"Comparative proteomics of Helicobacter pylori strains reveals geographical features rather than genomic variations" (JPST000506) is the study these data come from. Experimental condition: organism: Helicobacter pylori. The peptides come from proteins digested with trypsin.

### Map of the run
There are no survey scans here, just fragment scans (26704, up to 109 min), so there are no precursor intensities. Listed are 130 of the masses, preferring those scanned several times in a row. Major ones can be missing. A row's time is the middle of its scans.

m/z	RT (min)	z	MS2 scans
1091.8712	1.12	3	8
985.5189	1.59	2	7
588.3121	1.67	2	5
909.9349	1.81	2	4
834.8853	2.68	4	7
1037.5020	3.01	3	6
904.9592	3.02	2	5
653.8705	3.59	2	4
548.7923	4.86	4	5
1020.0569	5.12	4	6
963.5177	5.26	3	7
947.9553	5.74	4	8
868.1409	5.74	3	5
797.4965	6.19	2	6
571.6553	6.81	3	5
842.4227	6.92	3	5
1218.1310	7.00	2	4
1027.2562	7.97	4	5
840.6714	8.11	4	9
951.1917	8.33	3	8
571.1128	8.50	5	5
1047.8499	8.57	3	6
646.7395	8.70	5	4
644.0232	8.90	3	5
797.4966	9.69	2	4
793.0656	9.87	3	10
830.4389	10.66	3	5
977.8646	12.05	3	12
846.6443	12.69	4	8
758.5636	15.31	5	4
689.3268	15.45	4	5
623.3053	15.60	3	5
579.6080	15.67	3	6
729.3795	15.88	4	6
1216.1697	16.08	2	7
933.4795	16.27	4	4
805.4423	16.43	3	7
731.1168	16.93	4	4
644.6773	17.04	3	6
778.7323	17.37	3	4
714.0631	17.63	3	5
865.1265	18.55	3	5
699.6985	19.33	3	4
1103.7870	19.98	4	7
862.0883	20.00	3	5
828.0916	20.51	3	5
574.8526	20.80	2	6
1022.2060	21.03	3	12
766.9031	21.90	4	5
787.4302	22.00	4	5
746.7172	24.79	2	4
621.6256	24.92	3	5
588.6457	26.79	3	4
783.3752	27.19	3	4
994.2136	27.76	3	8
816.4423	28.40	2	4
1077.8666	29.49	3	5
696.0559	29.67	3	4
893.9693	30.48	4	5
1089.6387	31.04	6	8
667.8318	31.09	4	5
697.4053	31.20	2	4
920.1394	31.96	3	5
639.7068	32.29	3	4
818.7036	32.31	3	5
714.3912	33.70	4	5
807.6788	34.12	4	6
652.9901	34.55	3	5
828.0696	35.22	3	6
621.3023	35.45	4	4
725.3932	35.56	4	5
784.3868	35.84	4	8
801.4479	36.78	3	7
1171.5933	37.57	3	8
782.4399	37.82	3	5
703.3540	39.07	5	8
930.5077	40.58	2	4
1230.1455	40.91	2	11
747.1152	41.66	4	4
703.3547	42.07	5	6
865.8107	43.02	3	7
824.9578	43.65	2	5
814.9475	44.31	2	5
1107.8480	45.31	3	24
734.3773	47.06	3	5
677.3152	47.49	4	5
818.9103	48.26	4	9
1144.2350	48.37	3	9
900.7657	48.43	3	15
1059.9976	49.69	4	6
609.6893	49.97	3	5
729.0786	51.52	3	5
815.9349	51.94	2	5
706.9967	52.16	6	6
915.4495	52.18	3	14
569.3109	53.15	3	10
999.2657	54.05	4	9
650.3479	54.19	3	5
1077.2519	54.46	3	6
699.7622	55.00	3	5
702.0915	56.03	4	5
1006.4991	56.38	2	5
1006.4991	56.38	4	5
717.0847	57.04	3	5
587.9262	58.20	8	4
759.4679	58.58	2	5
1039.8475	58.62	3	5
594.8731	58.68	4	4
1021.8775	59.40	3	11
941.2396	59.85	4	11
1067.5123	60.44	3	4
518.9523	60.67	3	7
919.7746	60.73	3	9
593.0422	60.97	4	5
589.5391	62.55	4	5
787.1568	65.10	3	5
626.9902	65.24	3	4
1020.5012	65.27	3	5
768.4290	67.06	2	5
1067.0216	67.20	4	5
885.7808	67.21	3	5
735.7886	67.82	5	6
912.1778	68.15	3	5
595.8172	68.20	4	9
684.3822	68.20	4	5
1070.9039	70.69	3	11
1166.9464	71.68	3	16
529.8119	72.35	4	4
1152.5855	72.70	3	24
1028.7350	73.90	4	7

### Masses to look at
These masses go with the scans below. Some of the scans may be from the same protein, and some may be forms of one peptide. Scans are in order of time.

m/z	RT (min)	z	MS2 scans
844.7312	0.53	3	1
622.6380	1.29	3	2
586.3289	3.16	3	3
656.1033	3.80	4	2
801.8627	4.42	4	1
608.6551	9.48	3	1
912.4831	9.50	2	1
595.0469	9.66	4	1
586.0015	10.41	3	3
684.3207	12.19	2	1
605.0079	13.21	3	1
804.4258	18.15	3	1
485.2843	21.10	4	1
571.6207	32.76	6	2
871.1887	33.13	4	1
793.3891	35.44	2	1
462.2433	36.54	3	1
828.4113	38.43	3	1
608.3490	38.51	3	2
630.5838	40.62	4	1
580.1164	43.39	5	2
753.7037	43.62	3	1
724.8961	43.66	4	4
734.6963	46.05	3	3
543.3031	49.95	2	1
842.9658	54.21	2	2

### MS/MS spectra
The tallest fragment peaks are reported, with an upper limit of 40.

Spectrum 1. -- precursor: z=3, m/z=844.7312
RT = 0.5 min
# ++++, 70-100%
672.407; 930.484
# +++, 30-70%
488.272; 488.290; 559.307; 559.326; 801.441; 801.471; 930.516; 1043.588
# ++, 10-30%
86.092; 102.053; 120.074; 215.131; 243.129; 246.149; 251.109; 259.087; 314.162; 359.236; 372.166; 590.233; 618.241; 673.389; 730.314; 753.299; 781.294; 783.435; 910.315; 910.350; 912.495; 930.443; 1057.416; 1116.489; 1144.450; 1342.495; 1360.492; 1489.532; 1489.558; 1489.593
Ion assignments:
mz,ion
359.24,y3
488.29,y4
559.33,y5
618.24,b5
672.41,y6
781.29,b6
910.35,b7
1057.42,b8
1144.45,b9
1342.50,b11-H2O
1360.49,b11
1489.56,b12
Leading candidate: MFDSHYEFSSEELEKIAEIAR with an M+1 precursor
Est. probability: 90%

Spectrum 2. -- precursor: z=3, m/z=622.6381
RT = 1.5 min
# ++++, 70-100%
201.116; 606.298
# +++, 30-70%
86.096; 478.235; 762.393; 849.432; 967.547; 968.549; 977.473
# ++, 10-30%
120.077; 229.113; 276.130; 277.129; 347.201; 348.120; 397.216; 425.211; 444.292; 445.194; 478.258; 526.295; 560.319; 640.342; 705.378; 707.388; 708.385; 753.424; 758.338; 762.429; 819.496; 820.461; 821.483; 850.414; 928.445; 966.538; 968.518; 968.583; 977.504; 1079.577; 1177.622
Ion assignments:
mz,ion
86.10,immonium L/I
347.20,y3
348.12,internal DTM
425.21,y8 2+
445.19,b4
478.24,y4
606.30,y5
705.38,y6
758.34,b7-H2O
762.39,y7
849.43,y8
928.45,b9-H2O
977.47,y10
1177.62,y12
Leading candidate: DIDTMLSLGASGVQMATR
Est. probability: 99%
Protein: 2-nitropropane dioxygenase (BIZ48_03970, A0A1Q9J9N6)

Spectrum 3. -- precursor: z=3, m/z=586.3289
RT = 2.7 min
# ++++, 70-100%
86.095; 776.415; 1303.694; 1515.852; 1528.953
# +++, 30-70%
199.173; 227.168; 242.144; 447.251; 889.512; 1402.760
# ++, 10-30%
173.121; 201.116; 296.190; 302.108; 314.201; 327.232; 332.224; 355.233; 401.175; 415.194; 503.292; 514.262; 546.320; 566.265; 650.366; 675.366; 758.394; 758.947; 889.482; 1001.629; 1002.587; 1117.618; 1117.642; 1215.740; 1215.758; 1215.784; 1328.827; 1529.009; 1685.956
Ion assignments:
mz,ion
86.10,immonium L/I
332.22,y3
355.23,b4
447.25,y4
546.32,y5
675.37,y6
758.39,y7-H2O
776.42,y7
889.51,y8
1002.59,y9
1117.62,y10
1303.69,y11
1402.76,y12
1515.85,y13
1685.96,y15
Leading candidate: AGILVWDLITEVN(deam)GKK
Est. probability: 98%
Protein: Do family serine endopeptidase (RGC53_04820, A0AAP9ADB9)

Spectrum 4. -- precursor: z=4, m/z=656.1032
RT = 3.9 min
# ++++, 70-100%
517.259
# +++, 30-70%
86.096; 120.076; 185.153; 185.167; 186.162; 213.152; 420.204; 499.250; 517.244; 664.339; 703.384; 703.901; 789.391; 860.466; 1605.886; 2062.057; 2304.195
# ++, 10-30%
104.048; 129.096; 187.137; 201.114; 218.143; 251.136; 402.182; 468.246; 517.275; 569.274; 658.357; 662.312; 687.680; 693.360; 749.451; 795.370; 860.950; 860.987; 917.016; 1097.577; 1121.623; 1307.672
Ion assignments:
mz,ion
86.10,immonium L/I
185.17,a2
658.36,b7
703.38,y13 2+
749.45,y7
789.39,b8
860.47,y16 2+
917.02,y17 2+
1121.62,y10
1605.89,y15
Leading candidate: IVVTGMGMINSLGLNKEDSFLAIAK
Est. probability: 90%
Protein: 3-oxoacyl-[acyl-carrier-protein] synthase 2 (EC547_02795, A0AB37UZL3)

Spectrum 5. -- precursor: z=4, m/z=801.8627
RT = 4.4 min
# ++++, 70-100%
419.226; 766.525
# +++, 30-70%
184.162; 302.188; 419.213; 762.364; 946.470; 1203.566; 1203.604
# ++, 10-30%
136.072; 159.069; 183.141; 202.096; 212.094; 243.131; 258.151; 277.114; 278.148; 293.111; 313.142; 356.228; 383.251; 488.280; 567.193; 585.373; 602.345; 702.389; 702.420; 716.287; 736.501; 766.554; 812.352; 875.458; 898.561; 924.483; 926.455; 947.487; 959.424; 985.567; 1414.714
Ion assignments:
mz,ion
278.15,y2
602.35,y5
762.36,y6
812.35,b7
875.46,y7
946.47,y8
1203.57,y10
Leading candidate: SAVYDEFISAYEEGQTPNPC(cam)ALC(cam)NPLMK
Est. probability: 90%
Protein: a variant or close relative of tRNA-specific 2-thiouridylase MnmA (mnmA, Q9ZJQ0)

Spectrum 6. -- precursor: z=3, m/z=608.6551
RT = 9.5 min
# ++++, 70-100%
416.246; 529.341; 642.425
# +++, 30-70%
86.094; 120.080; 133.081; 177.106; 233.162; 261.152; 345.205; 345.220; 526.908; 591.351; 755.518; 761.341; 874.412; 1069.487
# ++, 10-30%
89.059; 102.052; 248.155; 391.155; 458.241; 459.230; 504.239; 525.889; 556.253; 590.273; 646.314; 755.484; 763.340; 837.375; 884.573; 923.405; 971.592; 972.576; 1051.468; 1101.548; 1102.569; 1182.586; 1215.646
Ion assignments:
mz,ion
86.09,immonium L/I
120.08,immonium F
233.16,a2
345.22,y3
416.25,y4
504.24,b4
529.34,y5
642.43,y6
755.52,y7
884.57,y8
923.41,b8-NH3
971.59,y9
1051.47,b9-H2O
1069.49,b9
1182.59,b10
Leading candidate: FLNEFMASELLLAPTK
Est. probability: 90%
Protein: ATP-dependent metallopeptidase FtsH/Yme1/Tma family protein (HGK51_01470, A0ABD7CB16)

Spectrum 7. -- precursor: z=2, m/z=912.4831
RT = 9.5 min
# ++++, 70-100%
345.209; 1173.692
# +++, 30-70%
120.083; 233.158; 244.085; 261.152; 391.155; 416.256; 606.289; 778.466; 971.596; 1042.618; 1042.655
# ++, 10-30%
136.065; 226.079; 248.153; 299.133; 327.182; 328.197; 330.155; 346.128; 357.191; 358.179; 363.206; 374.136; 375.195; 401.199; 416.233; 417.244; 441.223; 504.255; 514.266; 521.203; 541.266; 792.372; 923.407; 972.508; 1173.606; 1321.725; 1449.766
Ion assignments:
mz,ion
120.08,immonium F
345.21,y3
357.19,b3-H2O
358.18,b3-NH3
375.20,b3
416.26,y4
504.26,b4
923.41,b8-NH3
971.60,y9
1042.62,y10
1449.77,y13
Leading candidate: FLNEFMASELLLAPTK
Est. probability: 90%
Protein: ATP-dependent metallopeptidase FtsH/Yme1/Tma family protein (HGK51_01470, A0ABD7CB16)

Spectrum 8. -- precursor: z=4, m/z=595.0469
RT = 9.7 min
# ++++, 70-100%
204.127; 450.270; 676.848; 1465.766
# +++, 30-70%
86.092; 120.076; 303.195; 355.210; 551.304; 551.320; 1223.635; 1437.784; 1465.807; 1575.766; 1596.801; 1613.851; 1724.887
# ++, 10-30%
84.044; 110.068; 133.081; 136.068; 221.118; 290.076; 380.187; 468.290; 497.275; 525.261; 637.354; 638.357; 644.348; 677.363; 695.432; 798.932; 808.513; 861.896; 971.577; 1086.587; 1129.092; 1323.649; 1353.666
Ion assignments:
mz,ion
84.04,immonium E-H2O
355.21,y3
468.29,y4
525.26,b6-NH3
638.36,b7-NH3
695.43,y6
808.51,y7
861.90,y14 2+
971.58,y8
1575.77,y13
Leading candidate: ANGVSLIFC(cam)EEDAYLNILHAK
Est. probability: 90%
Protein: DUF5644 domain-containing protein (EGM89_06360, A0AB74KME9)

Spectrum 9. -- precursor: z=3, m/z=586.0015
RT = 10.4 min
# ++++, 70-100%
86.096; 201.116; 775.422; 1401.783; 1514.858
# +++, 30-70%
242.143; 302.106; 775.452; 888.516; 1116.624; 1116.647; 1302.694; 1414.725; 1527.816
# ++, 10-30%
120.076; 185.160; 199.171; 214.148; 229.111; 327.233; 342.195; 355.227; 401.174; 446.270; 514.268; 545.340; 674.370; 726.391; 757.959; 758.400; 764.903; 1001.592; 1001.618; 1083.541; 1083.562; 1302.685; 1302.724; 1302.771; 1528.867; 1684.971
Relative to scan 3, this peptide measures about 0.98 Da lighter. Shifted by that mass: scan 3's y4 to 446.27, y5 to 545.34, y7 to 775.42, y8 to 888.52, y9 to 1001.59.
Ion assignments:
mz,ion
86.10,immonium L/I
446.27,y4
514.27,internal LVWD
545.34,y5
758.40,y7-NH3
775.42,y7
888.52,y8
1001.59,y9
1116.62,y10
1302.69,y11
1401.78,y12
1514.86,y13
1684.97,y15
Leading candidate: AGILVWDLITEVNGKK
Est. probability: 99%
Protein: Do family serine endopeptidase (RGC53_04820, A0AAP9ADB9)

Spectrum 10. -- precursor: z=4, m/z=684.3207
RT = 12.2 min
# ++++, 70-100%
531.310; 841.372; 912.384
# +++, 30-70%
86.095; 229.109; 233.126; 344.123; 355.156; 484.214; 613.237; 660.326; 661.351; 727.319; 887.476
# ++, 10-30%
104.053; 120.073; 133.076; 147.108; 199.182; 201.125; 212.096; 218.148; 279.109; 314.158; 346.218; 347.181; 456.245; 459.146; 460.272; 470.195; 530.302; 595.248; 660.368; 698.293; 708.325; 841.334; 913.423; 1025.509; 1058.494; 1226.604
Ion assignments:
mz,ion
86.10,immonium L/I
104.05,immonium M
201.13,y2-NH3
218.15,y2
460.27,y4
531.31,y5
887.48,y8
Leading candidate: (ac)-MTQEELDALMNDGDLENLEALEAK
Est. probability: 60%
Protein: a variant or close relative of Chemotaxis protein (NCTC13094_00496, A0A377RL64), if the peptide is right

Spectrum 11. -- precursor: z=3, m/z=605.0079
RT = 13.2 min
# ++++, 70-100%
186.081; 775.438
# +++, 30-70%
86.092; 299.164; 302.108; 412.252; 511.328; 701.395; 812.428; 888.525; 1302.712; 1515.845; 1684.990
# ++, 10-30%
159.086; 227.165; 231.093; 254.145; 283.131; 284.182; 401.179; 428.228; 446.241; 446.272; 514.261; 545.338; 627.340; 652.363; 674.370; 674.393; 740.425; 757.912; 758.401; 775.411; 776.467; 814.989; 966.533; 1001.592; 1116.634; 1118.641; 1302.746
Relative to scan 9, this peptide measures about 57.02 Da heavier. The peaks in common include scan 9's y4, y5, y7, y8, y9, y10, y11 and y15.
Ion assignments:
mz,ion
412.25,b4
446.27,y4
511.33,b5
545.34,y5
674.39,y6
701.40,y12 2+
758.40,y7-NH3
775.44,y7
812.43,b7
888.53,y8
1001.59,y9
1116.63,y10
1302.71,y11
1684.99,y15
Leading candidate: (cam)-AGILVWDLITEVNGKK
Est. probability: 65%
Protein: Do family serine endopeptidase (RGC53_04820, A0AAP9ADB9), if the peptide is right

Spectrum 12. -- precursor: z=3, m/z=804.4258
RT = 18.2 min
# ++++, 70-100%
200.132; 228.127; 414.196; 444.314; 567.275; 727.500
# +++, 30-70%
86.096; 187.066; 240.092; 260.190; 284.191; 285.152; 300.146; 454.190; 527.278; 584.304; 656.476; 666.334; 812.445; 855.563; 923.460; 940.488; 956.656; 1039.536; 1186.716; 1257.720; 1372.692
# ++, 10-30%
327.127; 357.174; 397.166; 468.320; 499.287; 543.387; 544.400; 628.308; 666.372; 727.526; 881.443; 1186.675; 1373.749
Ion assignments:
mz,ion
86.10,immonium L/I
285.15,b3
357.17,internal VEQ
414.20,b4
444.31,y4
499.29,a5
527.28,b5
543.39,y5
584.30,b6
656.48,y6
727.50,y7
855.56,y8
923.46,b9-NH3
940.49,b9
1039.54,b10
1186.68,y11
1257.72,y12
Leading candidate: (cam)-GLGEIGVEQVDADDTQALVALIK
Est. probability: 70%
Protein: a variant or close relative of Saccharopine dehydrogenase family protein (HG562_07480, A0AAE7PD45), if the peptide is right

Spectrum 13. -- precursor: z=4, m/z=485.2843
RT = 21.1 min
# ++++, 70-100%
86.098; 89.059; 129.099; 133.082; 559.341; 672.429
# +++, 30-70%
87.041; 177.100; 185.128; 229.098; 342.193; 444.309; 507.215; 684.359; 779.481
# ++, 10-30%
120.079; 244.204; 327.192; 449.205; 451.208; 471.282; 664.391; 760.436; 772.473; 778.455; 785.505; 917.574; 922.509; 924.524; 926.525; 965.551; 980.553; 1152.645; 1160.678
Ion assignments:
mz,ion
86.10,immonium L/I
120.08,immonium F
444.31,y4
559.34,y5
664.39,b6
672.43,y6
760.44,b7-NH3
785.51,y7
924.52,b8
1152.65,b10
1160.68,y10
Leading candidate: IKPNPNIFPMLLDIAIK with an M+1 precursor
Est. probability: 60%
Alternatives: IKPNPN(deam)IFPMLLDIAIK (confidence 20%); IKPN(deam)PNIFPMLLDIAIK (confidence 10%)
The extra dalton could be deamidation or an isotope peak.
Protein: YifB family Mg chelatase-like AAA ATPase (RGC53_02545, A0AAW8XEB4)

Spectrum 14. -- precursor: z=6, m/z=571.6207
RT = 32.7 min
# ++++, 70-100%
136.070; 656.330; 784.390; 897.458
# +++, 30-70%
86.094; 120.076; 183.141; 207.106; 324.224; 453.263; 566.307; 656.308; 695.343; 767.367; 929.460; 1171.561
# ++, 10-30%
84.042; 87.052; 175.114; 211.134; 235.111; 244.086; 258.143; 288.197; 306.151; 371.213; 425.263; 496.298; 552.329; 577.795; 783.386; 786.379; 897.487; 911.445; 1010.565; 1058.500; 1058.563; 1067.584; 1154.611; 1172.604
Ion assignments:
mz,ion
86.09,immonium L/I
258.14,internal SGL
306.15,b3
425.26,y3
496.30,y4
566.31,b5
656.33,y5
695.34,b6
767.37,y6-NH3
784.39,y6
897.46,y7
911.45,b8-H2O
929.46,b8
1010.57,y8
1067.58,y9
1154.61,y10
1171.56,b10
Leading candidate: APHFLESFQNYAPLLEVNEASGLLQC(cam)AHLR
Est. probability: 90%
Protein: DUF5644 domain-containing protein (EGM89_06360, A0AB74KME9)

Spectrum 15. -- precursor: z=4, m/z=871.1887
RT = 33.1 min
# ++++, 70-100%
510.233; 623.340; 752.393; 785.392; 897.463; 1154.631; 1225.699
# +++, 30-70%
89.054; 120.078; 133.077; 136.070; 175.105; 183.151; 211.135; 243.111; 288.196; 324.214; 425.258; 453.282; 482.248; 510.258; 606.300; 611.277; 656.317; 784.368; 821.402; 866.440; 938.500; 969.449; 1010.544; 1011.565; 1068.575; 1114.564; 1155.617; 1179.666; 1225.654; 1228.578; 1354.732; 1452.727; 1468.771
Ion assignments:
mz,ion
120.08,immonium F
425.26,y3
623.34,b5
656.32,y5
821.40,b7-H2O
897.46,y7
1010.54,y8
1154.63,y10
1225.65,y11
1228.58,b10
Leading candidate: APH(cam)FLESFQNYAPLLEVNEASGLLQC(cam)AHLR
Est. probability: 20%
Alternatives: (cam)-APHFLESFQNYAPLLEVNEASGLLQC(cam)AHLR (confidence 5%); APHFLE(cam)SFQNYAPLLEVNEASGLLQC(cam)AHLR (confidence 5%)
The fragments leave the site open.
Protein: DUF5644 domain-containing protein (EGM89_06360, A0AB74KME9), if the peptide is right

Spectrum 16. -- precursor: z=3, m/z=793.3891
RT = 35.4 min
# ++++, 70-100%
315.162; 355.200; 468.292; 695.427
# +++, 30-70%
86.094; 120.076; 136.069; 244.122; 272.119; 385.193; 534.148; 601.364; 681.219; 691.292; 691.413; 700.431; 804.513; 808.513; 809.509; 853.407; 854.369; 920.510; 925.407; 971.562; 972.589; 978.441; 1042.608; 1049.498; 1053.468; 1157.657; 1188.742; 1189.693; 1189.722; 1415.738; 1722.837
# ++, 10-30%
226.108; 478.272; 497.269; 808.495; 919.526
Against scan 8, the neutral mass is about 0.99 Da heavier. The peaks in common include that scan's y4, y6, y7 and y8.
Ion assignments:
mz,ion
86.09,immonium L/I
468.29,y4
695.43,y6
808.50,y7
853.41,y14-NH3 2+
971.56,y8
1042.61,y9
1415.74,y12
1722.84,y14
Leading candidate: AN(deam)GVSLIFC(cam)EEDAYLNILHAK
Est. probability: 85%
Protein: DUF5644 domain-containing protein (EGM89_06360, A0AB74KME9)

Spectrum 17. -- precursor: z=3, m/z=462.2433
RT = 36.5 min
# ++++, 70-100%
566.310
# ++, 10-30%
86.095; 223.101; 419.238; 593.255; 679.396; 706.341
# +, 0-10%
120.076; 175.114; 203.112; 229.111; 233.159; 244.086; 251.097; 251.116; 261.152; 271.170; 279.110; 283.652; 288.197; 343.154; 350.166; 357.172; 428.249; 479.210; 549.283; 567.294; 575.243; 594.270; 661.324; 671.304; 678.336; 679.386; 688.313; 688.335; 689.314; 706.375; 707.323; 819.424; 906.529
Ion assignments:
mz,ion
86.10,immonium L/I
350.17,b3
419.24,y3
479.21,b4
549.28,y4-NH3
566.31,y4
575.24,b5-H2O
593.26,b5
679.40,y5
688.34,b6-H2O
689.31,b6-NH3
706.34,b6
819.42,b7
906.53,y7
Leading candidate: SYVENILFMLR
Est. probability: 99%
Protein: Citrate synthase (gltA, P56062)

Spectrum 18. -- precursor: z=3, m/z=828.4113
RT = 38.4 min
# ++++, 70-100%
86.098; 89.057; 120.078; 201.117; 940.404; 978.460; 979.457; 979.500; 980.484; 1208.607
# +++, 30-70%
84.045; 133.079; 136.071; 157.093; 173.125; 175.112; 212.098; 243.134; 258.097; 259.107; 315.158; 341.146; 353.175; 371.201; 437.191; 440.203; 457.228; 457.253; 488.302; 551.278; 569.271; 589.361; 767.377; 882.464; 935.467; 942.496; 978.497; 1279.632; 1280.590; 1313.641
Ion assignments: nothing assigned
Leading candidate: none found

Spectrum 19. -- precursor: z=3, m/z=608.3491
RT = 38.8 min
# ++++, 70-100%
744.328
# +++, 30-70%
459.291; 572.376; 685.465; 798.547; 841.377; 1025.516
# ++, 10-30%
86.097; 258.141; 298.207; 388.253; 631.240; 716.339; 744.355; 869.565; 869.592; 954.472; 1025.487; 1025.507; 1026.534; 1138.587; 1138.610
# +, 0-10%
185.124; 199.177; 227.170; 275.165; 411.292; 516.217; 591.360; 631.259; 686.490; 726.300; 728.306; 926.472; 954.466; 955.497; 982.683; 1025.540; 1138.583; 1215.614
Ion assignments:
mz,ion
86.10,immonium L/I
258.14,y2-NH3
388.25,y3
459.29,y4
516.22,b5
572.38,y5
631.24,b6
685.47,y6
716.34,a7
744.33,b7
798.55,y7
841.38,b8
869.59,y8
926.47,a9
954.47,b9
982.68,y9
1025.51,b10
1138.59,b11
Leading candidate: SGSHFDLPIALLIALQK
Est. probability: 99%
Protein: YifB family Mg chelatase-like AAA ATPase (RGC53_02545, A0AAW8XEB4)

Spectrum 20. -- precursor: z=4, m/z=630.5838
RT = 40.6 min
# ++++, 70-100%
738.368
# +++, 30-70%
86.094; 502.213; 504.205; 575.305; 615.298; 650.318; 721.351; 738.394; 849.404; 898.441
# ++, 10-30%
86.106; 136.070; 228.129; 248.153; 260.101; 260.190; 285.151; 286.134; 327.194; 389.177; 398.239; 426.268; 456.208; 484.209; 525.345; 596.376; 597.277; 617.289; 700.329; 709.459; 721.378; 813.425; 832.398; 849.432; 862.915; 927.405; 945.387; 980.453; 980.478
Ion assignments:
mz,ion
86.09,immonium L/I
398.24,internal INVA
426.27,b4
504.21,internal PYQD
525.35,b5
596.38,b6
617.29,internal PYQDL
650.32,y5
709.46,b7
721.35,y6
832.40,y7-NH3
849.40,y7
980.45,y8
Leading candidate: VVINVALPYQDLTIMQAC(cam)LETK
Est. probability: 90%
Protein: Saccharopine dehydrogenase family protein (HG562_07480, A0AAE7PD45)
Probable co-eluting peptide: LGDTDLIAEVEHDYTIYGEELK, charge 4, m/z 631.56; its peaks: b5 502.21, y5 575.31, b6 615.30, y6 738.37

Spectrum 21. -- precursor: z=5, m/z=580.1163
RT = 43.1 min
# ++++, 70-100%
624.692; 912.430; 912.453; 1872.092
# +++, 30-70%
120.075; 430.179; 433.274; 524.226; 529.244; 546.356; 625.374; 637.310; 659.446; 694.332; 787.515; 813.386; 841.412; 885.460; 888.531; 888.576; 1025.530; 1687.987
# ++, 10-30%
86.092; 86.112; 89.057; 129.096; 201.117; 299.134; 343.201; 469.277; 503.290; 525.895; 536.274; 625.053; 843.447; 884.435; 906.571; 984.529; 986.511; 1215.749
Ion assignments:
mz,ion
343.20,internal VKD
430.18,internal PSNM
433.27,y4
524.23,b6
529.24,internal PSNMV
546.36,y5
624.69,y17 3+
637.31,b7
659.45,y6
694.33,b8
787.52,y7
841.41,b9
888.58,y8
912.43,b10
1025.53,b11
1215.75,y11
1687.99,y15
1872.09,y17
Leading candidate: TGGNHGIGFAIPSNMVKDIVTQLIKTGK
Est. probability: 90%
Protein: Do family serine endopeptidase (RGC53_04820, A0AAP9ADB9)

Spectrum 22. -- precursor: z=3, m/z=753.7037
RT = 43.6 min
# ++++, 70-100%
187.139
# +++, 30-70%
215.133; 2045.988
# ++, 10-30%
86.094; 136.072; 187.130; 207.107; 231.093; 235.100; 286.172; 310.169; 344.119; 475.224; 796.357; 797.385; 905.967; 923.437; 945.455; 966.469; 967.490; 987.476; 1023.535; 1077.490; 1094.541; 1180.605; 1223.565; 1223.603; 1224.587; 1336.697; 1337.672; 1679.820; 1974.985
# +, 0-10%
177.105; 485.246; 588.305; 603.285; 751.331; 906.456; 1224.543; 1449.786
Ion assignments:
mz,ion
86.09,immonium L/I
286.17,b3
475.22,y7-NH3 2+
603.29,y9-H2O 2+
796.36,y5
923.44,b8
966.47,y7
987.48,y15 2+
1077.49,y8-NH3
1094.54,y8
1223.57,y9
1679.82,y13
Leading candidate: TLAYMTELIEQGIH(cam)EYYK
Est. probability: 15%
Alternatives: TLAYMTEIIEQGIH(cam)EYYK (confidence 15%); TLAYMTELIEQGIHE(cam)YYK (confidence 5%)
Protein: Methyl-accepting chemotaxis protein TlpB (tlpB, A0A7K1NYX8), if the peptide is right

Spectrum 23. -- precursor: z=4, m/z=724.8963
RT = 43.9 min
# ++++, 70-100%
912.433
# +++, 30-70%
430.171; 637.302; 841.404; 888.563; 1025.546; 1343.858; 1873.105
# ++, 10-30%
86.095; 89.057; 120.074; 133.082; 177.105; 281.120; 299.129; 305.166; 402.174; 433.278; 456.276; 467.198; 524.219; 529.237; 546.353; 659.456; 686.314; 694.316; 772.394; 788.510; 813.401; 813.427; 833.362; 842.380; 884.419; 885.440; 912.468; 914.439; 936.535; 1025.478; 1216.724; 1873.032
Same neutral mass as scan 21, at another charge. Recurring here: scan 21's b7, b8, b9, b10, y4, y5, y6 and y8.
Ion assignments:
mz,ion
86.10,immonium L/I
433.28,y4
467.20,b5
524.22,b6
546.35,y5
637.30,b7
659.46,y6
694.32,b8
813.40,a9
841.40,b9
888.56,y8
912.43,b10
936.54,y17 2+
Leading candidate: TGGNHGIGFAIPSNMVKDIVTQLIKTGK
Est. probability: 90%
Protein: Do family serine endopeptidase (RGC53_04820, A0AAP9ADB9)

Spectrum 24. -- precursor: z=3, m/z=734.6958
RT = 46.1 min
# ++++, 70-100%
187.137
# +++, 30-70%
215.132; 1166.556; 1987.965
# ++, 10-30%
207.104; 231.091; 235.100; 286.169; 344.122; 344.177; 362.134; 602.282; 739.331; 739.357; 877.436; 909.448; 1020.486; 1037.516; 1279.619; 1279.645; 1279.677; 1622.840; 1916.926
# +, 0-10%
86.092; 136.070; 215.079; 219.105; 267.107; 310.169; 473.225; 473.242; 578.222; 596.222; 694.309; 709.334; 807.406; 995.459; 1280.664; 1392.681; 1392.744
Ion assignments:
mz,ion
473.24,y3
602.28,y4
739.33,y5
877.44,y14 2+
909.45,y7
1020.49,y8-NH3
1037.52,y8
1166.56,y9
1279.62,y10
1392.74,y11
1622.84,y13
1916.93,y15
1987.97,y16
Leading candidate: TLAYMTELIEQGIHEYYK
Est. probability: 50%
Alternatives: TLAYMTEIIEQGIHEYYK (confidence 50%)
I/L variants: identical fragment masses.
Protein: Methyl-accepting chemotaxis protein TlpB (tlpB, A0A7K1NYX8)

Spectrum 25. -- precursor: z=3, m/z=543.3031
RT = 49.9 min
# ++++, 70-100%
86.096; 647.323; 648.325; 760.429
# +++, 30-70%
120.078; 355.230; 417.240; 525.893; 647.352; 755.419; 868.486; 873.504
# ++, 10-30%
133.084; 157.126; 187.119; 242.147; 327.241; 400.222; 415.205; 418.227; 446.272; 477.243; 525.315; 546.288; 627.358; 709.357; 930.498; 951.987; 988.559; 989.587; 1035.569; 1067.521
Compared with scan 9, this peptide measures about 128.10 Da lighter. Shifted by that mass: scan 9's y5 to 417.24 (y4 here), y8 to 760.43 (y7 here), y9 to 873.50 (y8 here).
Ion assignments:
mz,ion
86.10,immonium L/I
242.15,b3
355.23,b4
400.22,y4-NH3
417.24,y4
546.29,y5
755.42,b7
760.43,y7
868.49,b8
873.50,y8
Leading candidate: AGILVWDLITEVNGK
Est. probability: 90%
Protein: Do family serine endopeptidase (RGC53_04820, A0AAP9ADB9)

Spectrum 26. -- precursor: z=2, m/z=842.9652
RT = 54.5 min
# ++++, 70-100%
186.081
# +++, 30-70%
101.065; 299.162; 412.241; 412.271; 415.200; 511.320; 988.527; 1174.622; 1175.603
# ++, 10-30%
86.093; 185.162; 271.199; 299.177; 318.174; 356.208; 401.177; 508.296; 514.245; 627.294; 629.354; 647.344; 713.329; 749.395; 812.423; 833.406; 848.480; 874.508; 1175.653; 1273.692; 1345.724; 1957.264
Ion assignments:
mz,ion
299.18,b3
318.17,y3
415.20,internal WDL
511.32,b5
647.34,y6
812.42,b7
988.53,y9
1174.62,y10
1273.69,y11
Leading candidate: (cam)-AGILVWDLITEVNGK
Est. probability: 55%
Protein: Do family serine endopeptidase (RGC53_04820, A0AAP9ADB9), if the peptide is right

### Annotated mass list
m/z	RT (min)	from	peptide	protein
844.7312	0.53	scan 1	MFDSHYEFSSEELEKIAEIAR with an M+1 precursor	-
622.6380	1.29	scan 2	DIDTMLSLGASGVQMATR	2-nitropropane dioxygenase (A0A1Q9J9N6)
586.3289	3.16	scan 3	AGILVWDLITEVN(deam)GKK	Do family serine endopeptidase (A0AAP9ADB9)
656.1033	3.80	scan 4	IVVTGMGMINSLGLNKEDSFLAIAK	3-oxoacyl-[acyl-carrier-protein] synthase 2 (A0AB37UZL3)
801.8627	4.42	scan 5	SAVYDEFISAYEEGQTPNPC(cam)ALC(cam)NPLMK	a variant or close relative of mnmA
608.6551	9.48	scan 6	FLNEFMASELLLAPTK	ATP-dependent metallopeptidase FtsH/Yme1/Tma family protein (A0ABD7CB16)
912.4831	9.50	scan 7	FLNEFMASELLLAPTK	ATP-dependent metallopeptidase FtsH/Yme1/Tma family protein (A0ABD7CB16)
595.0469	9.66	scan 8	ANGVSLIFC(cam)EEDAYLNILHAK	DUF5644 domain-containing protein (A0AB74KME9)
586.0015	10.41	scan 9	AGILVWDLITEVNGKK	Do family serine endopeptidase (A0AAP9ADB9)
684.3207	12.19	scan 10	(ac)-MTQEELDALMNDGDLENLEALEAK (uncertain)	a variant or close relative of Chemotaxis protein (A0A377RL64), if the peptide is right
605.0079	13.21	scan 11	(cam)-AGILVWDLITEVNGKK (uncertain)	Do family serine endopeptidase (A0AAP9ADB9), if the peptide is right
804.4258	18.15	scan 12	(cam)-GLGEIGVEQVDADDTQALVALIK (uncertain)	a variant or close relative of Saccharopine dehydrogenase family protein (A0AAE7PD45), if the peptide is right
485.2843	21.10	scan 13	IKPNPNIFPMLLDIAIK with an M+1 precursor (uncertain)	YifB family Mg chelatase-like AAA ATPase (A0AAW8XEB4)
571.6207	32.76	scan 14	APHFLESFQNYAPLLEVNEASGLLQC(cam)AHLR	DUF5644 domain-containing protein (A0AB74KME9)
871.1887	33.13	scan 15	APH(cam)FLESFQNYAPLLEVNEASGLLQC(cam)AHLR (only a guess)	DUF5644 domain-containing protein (A0AB74KME9), if the peptide is right
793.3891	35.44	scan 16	AN(deam)GVSLIFC(cam)EEDAYLNILHAK	DUF5644 domain-containing protein (A0AB74KME9)
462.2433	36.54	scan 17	SYVENILFMLR	gltA
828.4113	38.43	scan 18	unknown	-
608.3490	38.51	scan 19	SGSHFDLPIALLIALQK	YifB family Mg chelatase-like AAA ATPase (A0AAW8XEB4)
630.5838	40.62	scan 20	VVINVALPYQDLTIMQAC(cam)LETK	Saccharopine dehydrogenase family protein (A0AAE7PD45)
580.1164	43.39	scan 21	TGGNHGIGFAIPSNMVKDIVTQLIKTGK	Do family serine endopeptidase (A0AAP9ADB9)
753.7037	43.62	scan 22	TLAYMTELIEQGIH(cam)EYYK (only a guess)	tlpB, if the peptide is right
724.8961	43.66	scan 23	TGGNHGIGFAIPSNMVKDIVTQLIKTGK	Do family serine endopeptidase (A0AAP9ADB9)
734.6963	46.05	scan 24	TLAYMTELIEQGIHEYYK (I or L uncertain)	tlpB
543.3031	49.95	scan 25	AGILVWDLITEVNGK	Do family serine endopeptidase (A0AAP9ADB9)
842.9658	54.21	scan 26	(cam)-AGILVWDLITEVNGK (uncertain)	Do family serine endopeptidase (A0AAP9ADB9), if the peptide is right

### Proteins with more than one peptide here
- Scans 3, 9, 21, 23 and 25: 3 peptides of Do family serine endopeptidase (RGC53_04820, A0AAP9ADB9). These scans cover residues 244-271 and 312-327 of its 476 residues. Scans 11 and 26 may belong here too.
- Scans 8, 14 and 16: 2 peptides of DUF5644 domain-containing protein (EGM89_06360, A0AB74KME9). These scans cover residues 299-319 and 393-422 of its 495 residues. Scan 15 may belong here too.
- Scans 13 and 19: 2 peptides of YifB family Mg chelatase-like AAA ATPase (RGC53_02545, A0AAW8XEB4). These scans cover residues 76-92 and 112-128 of its 506 residues.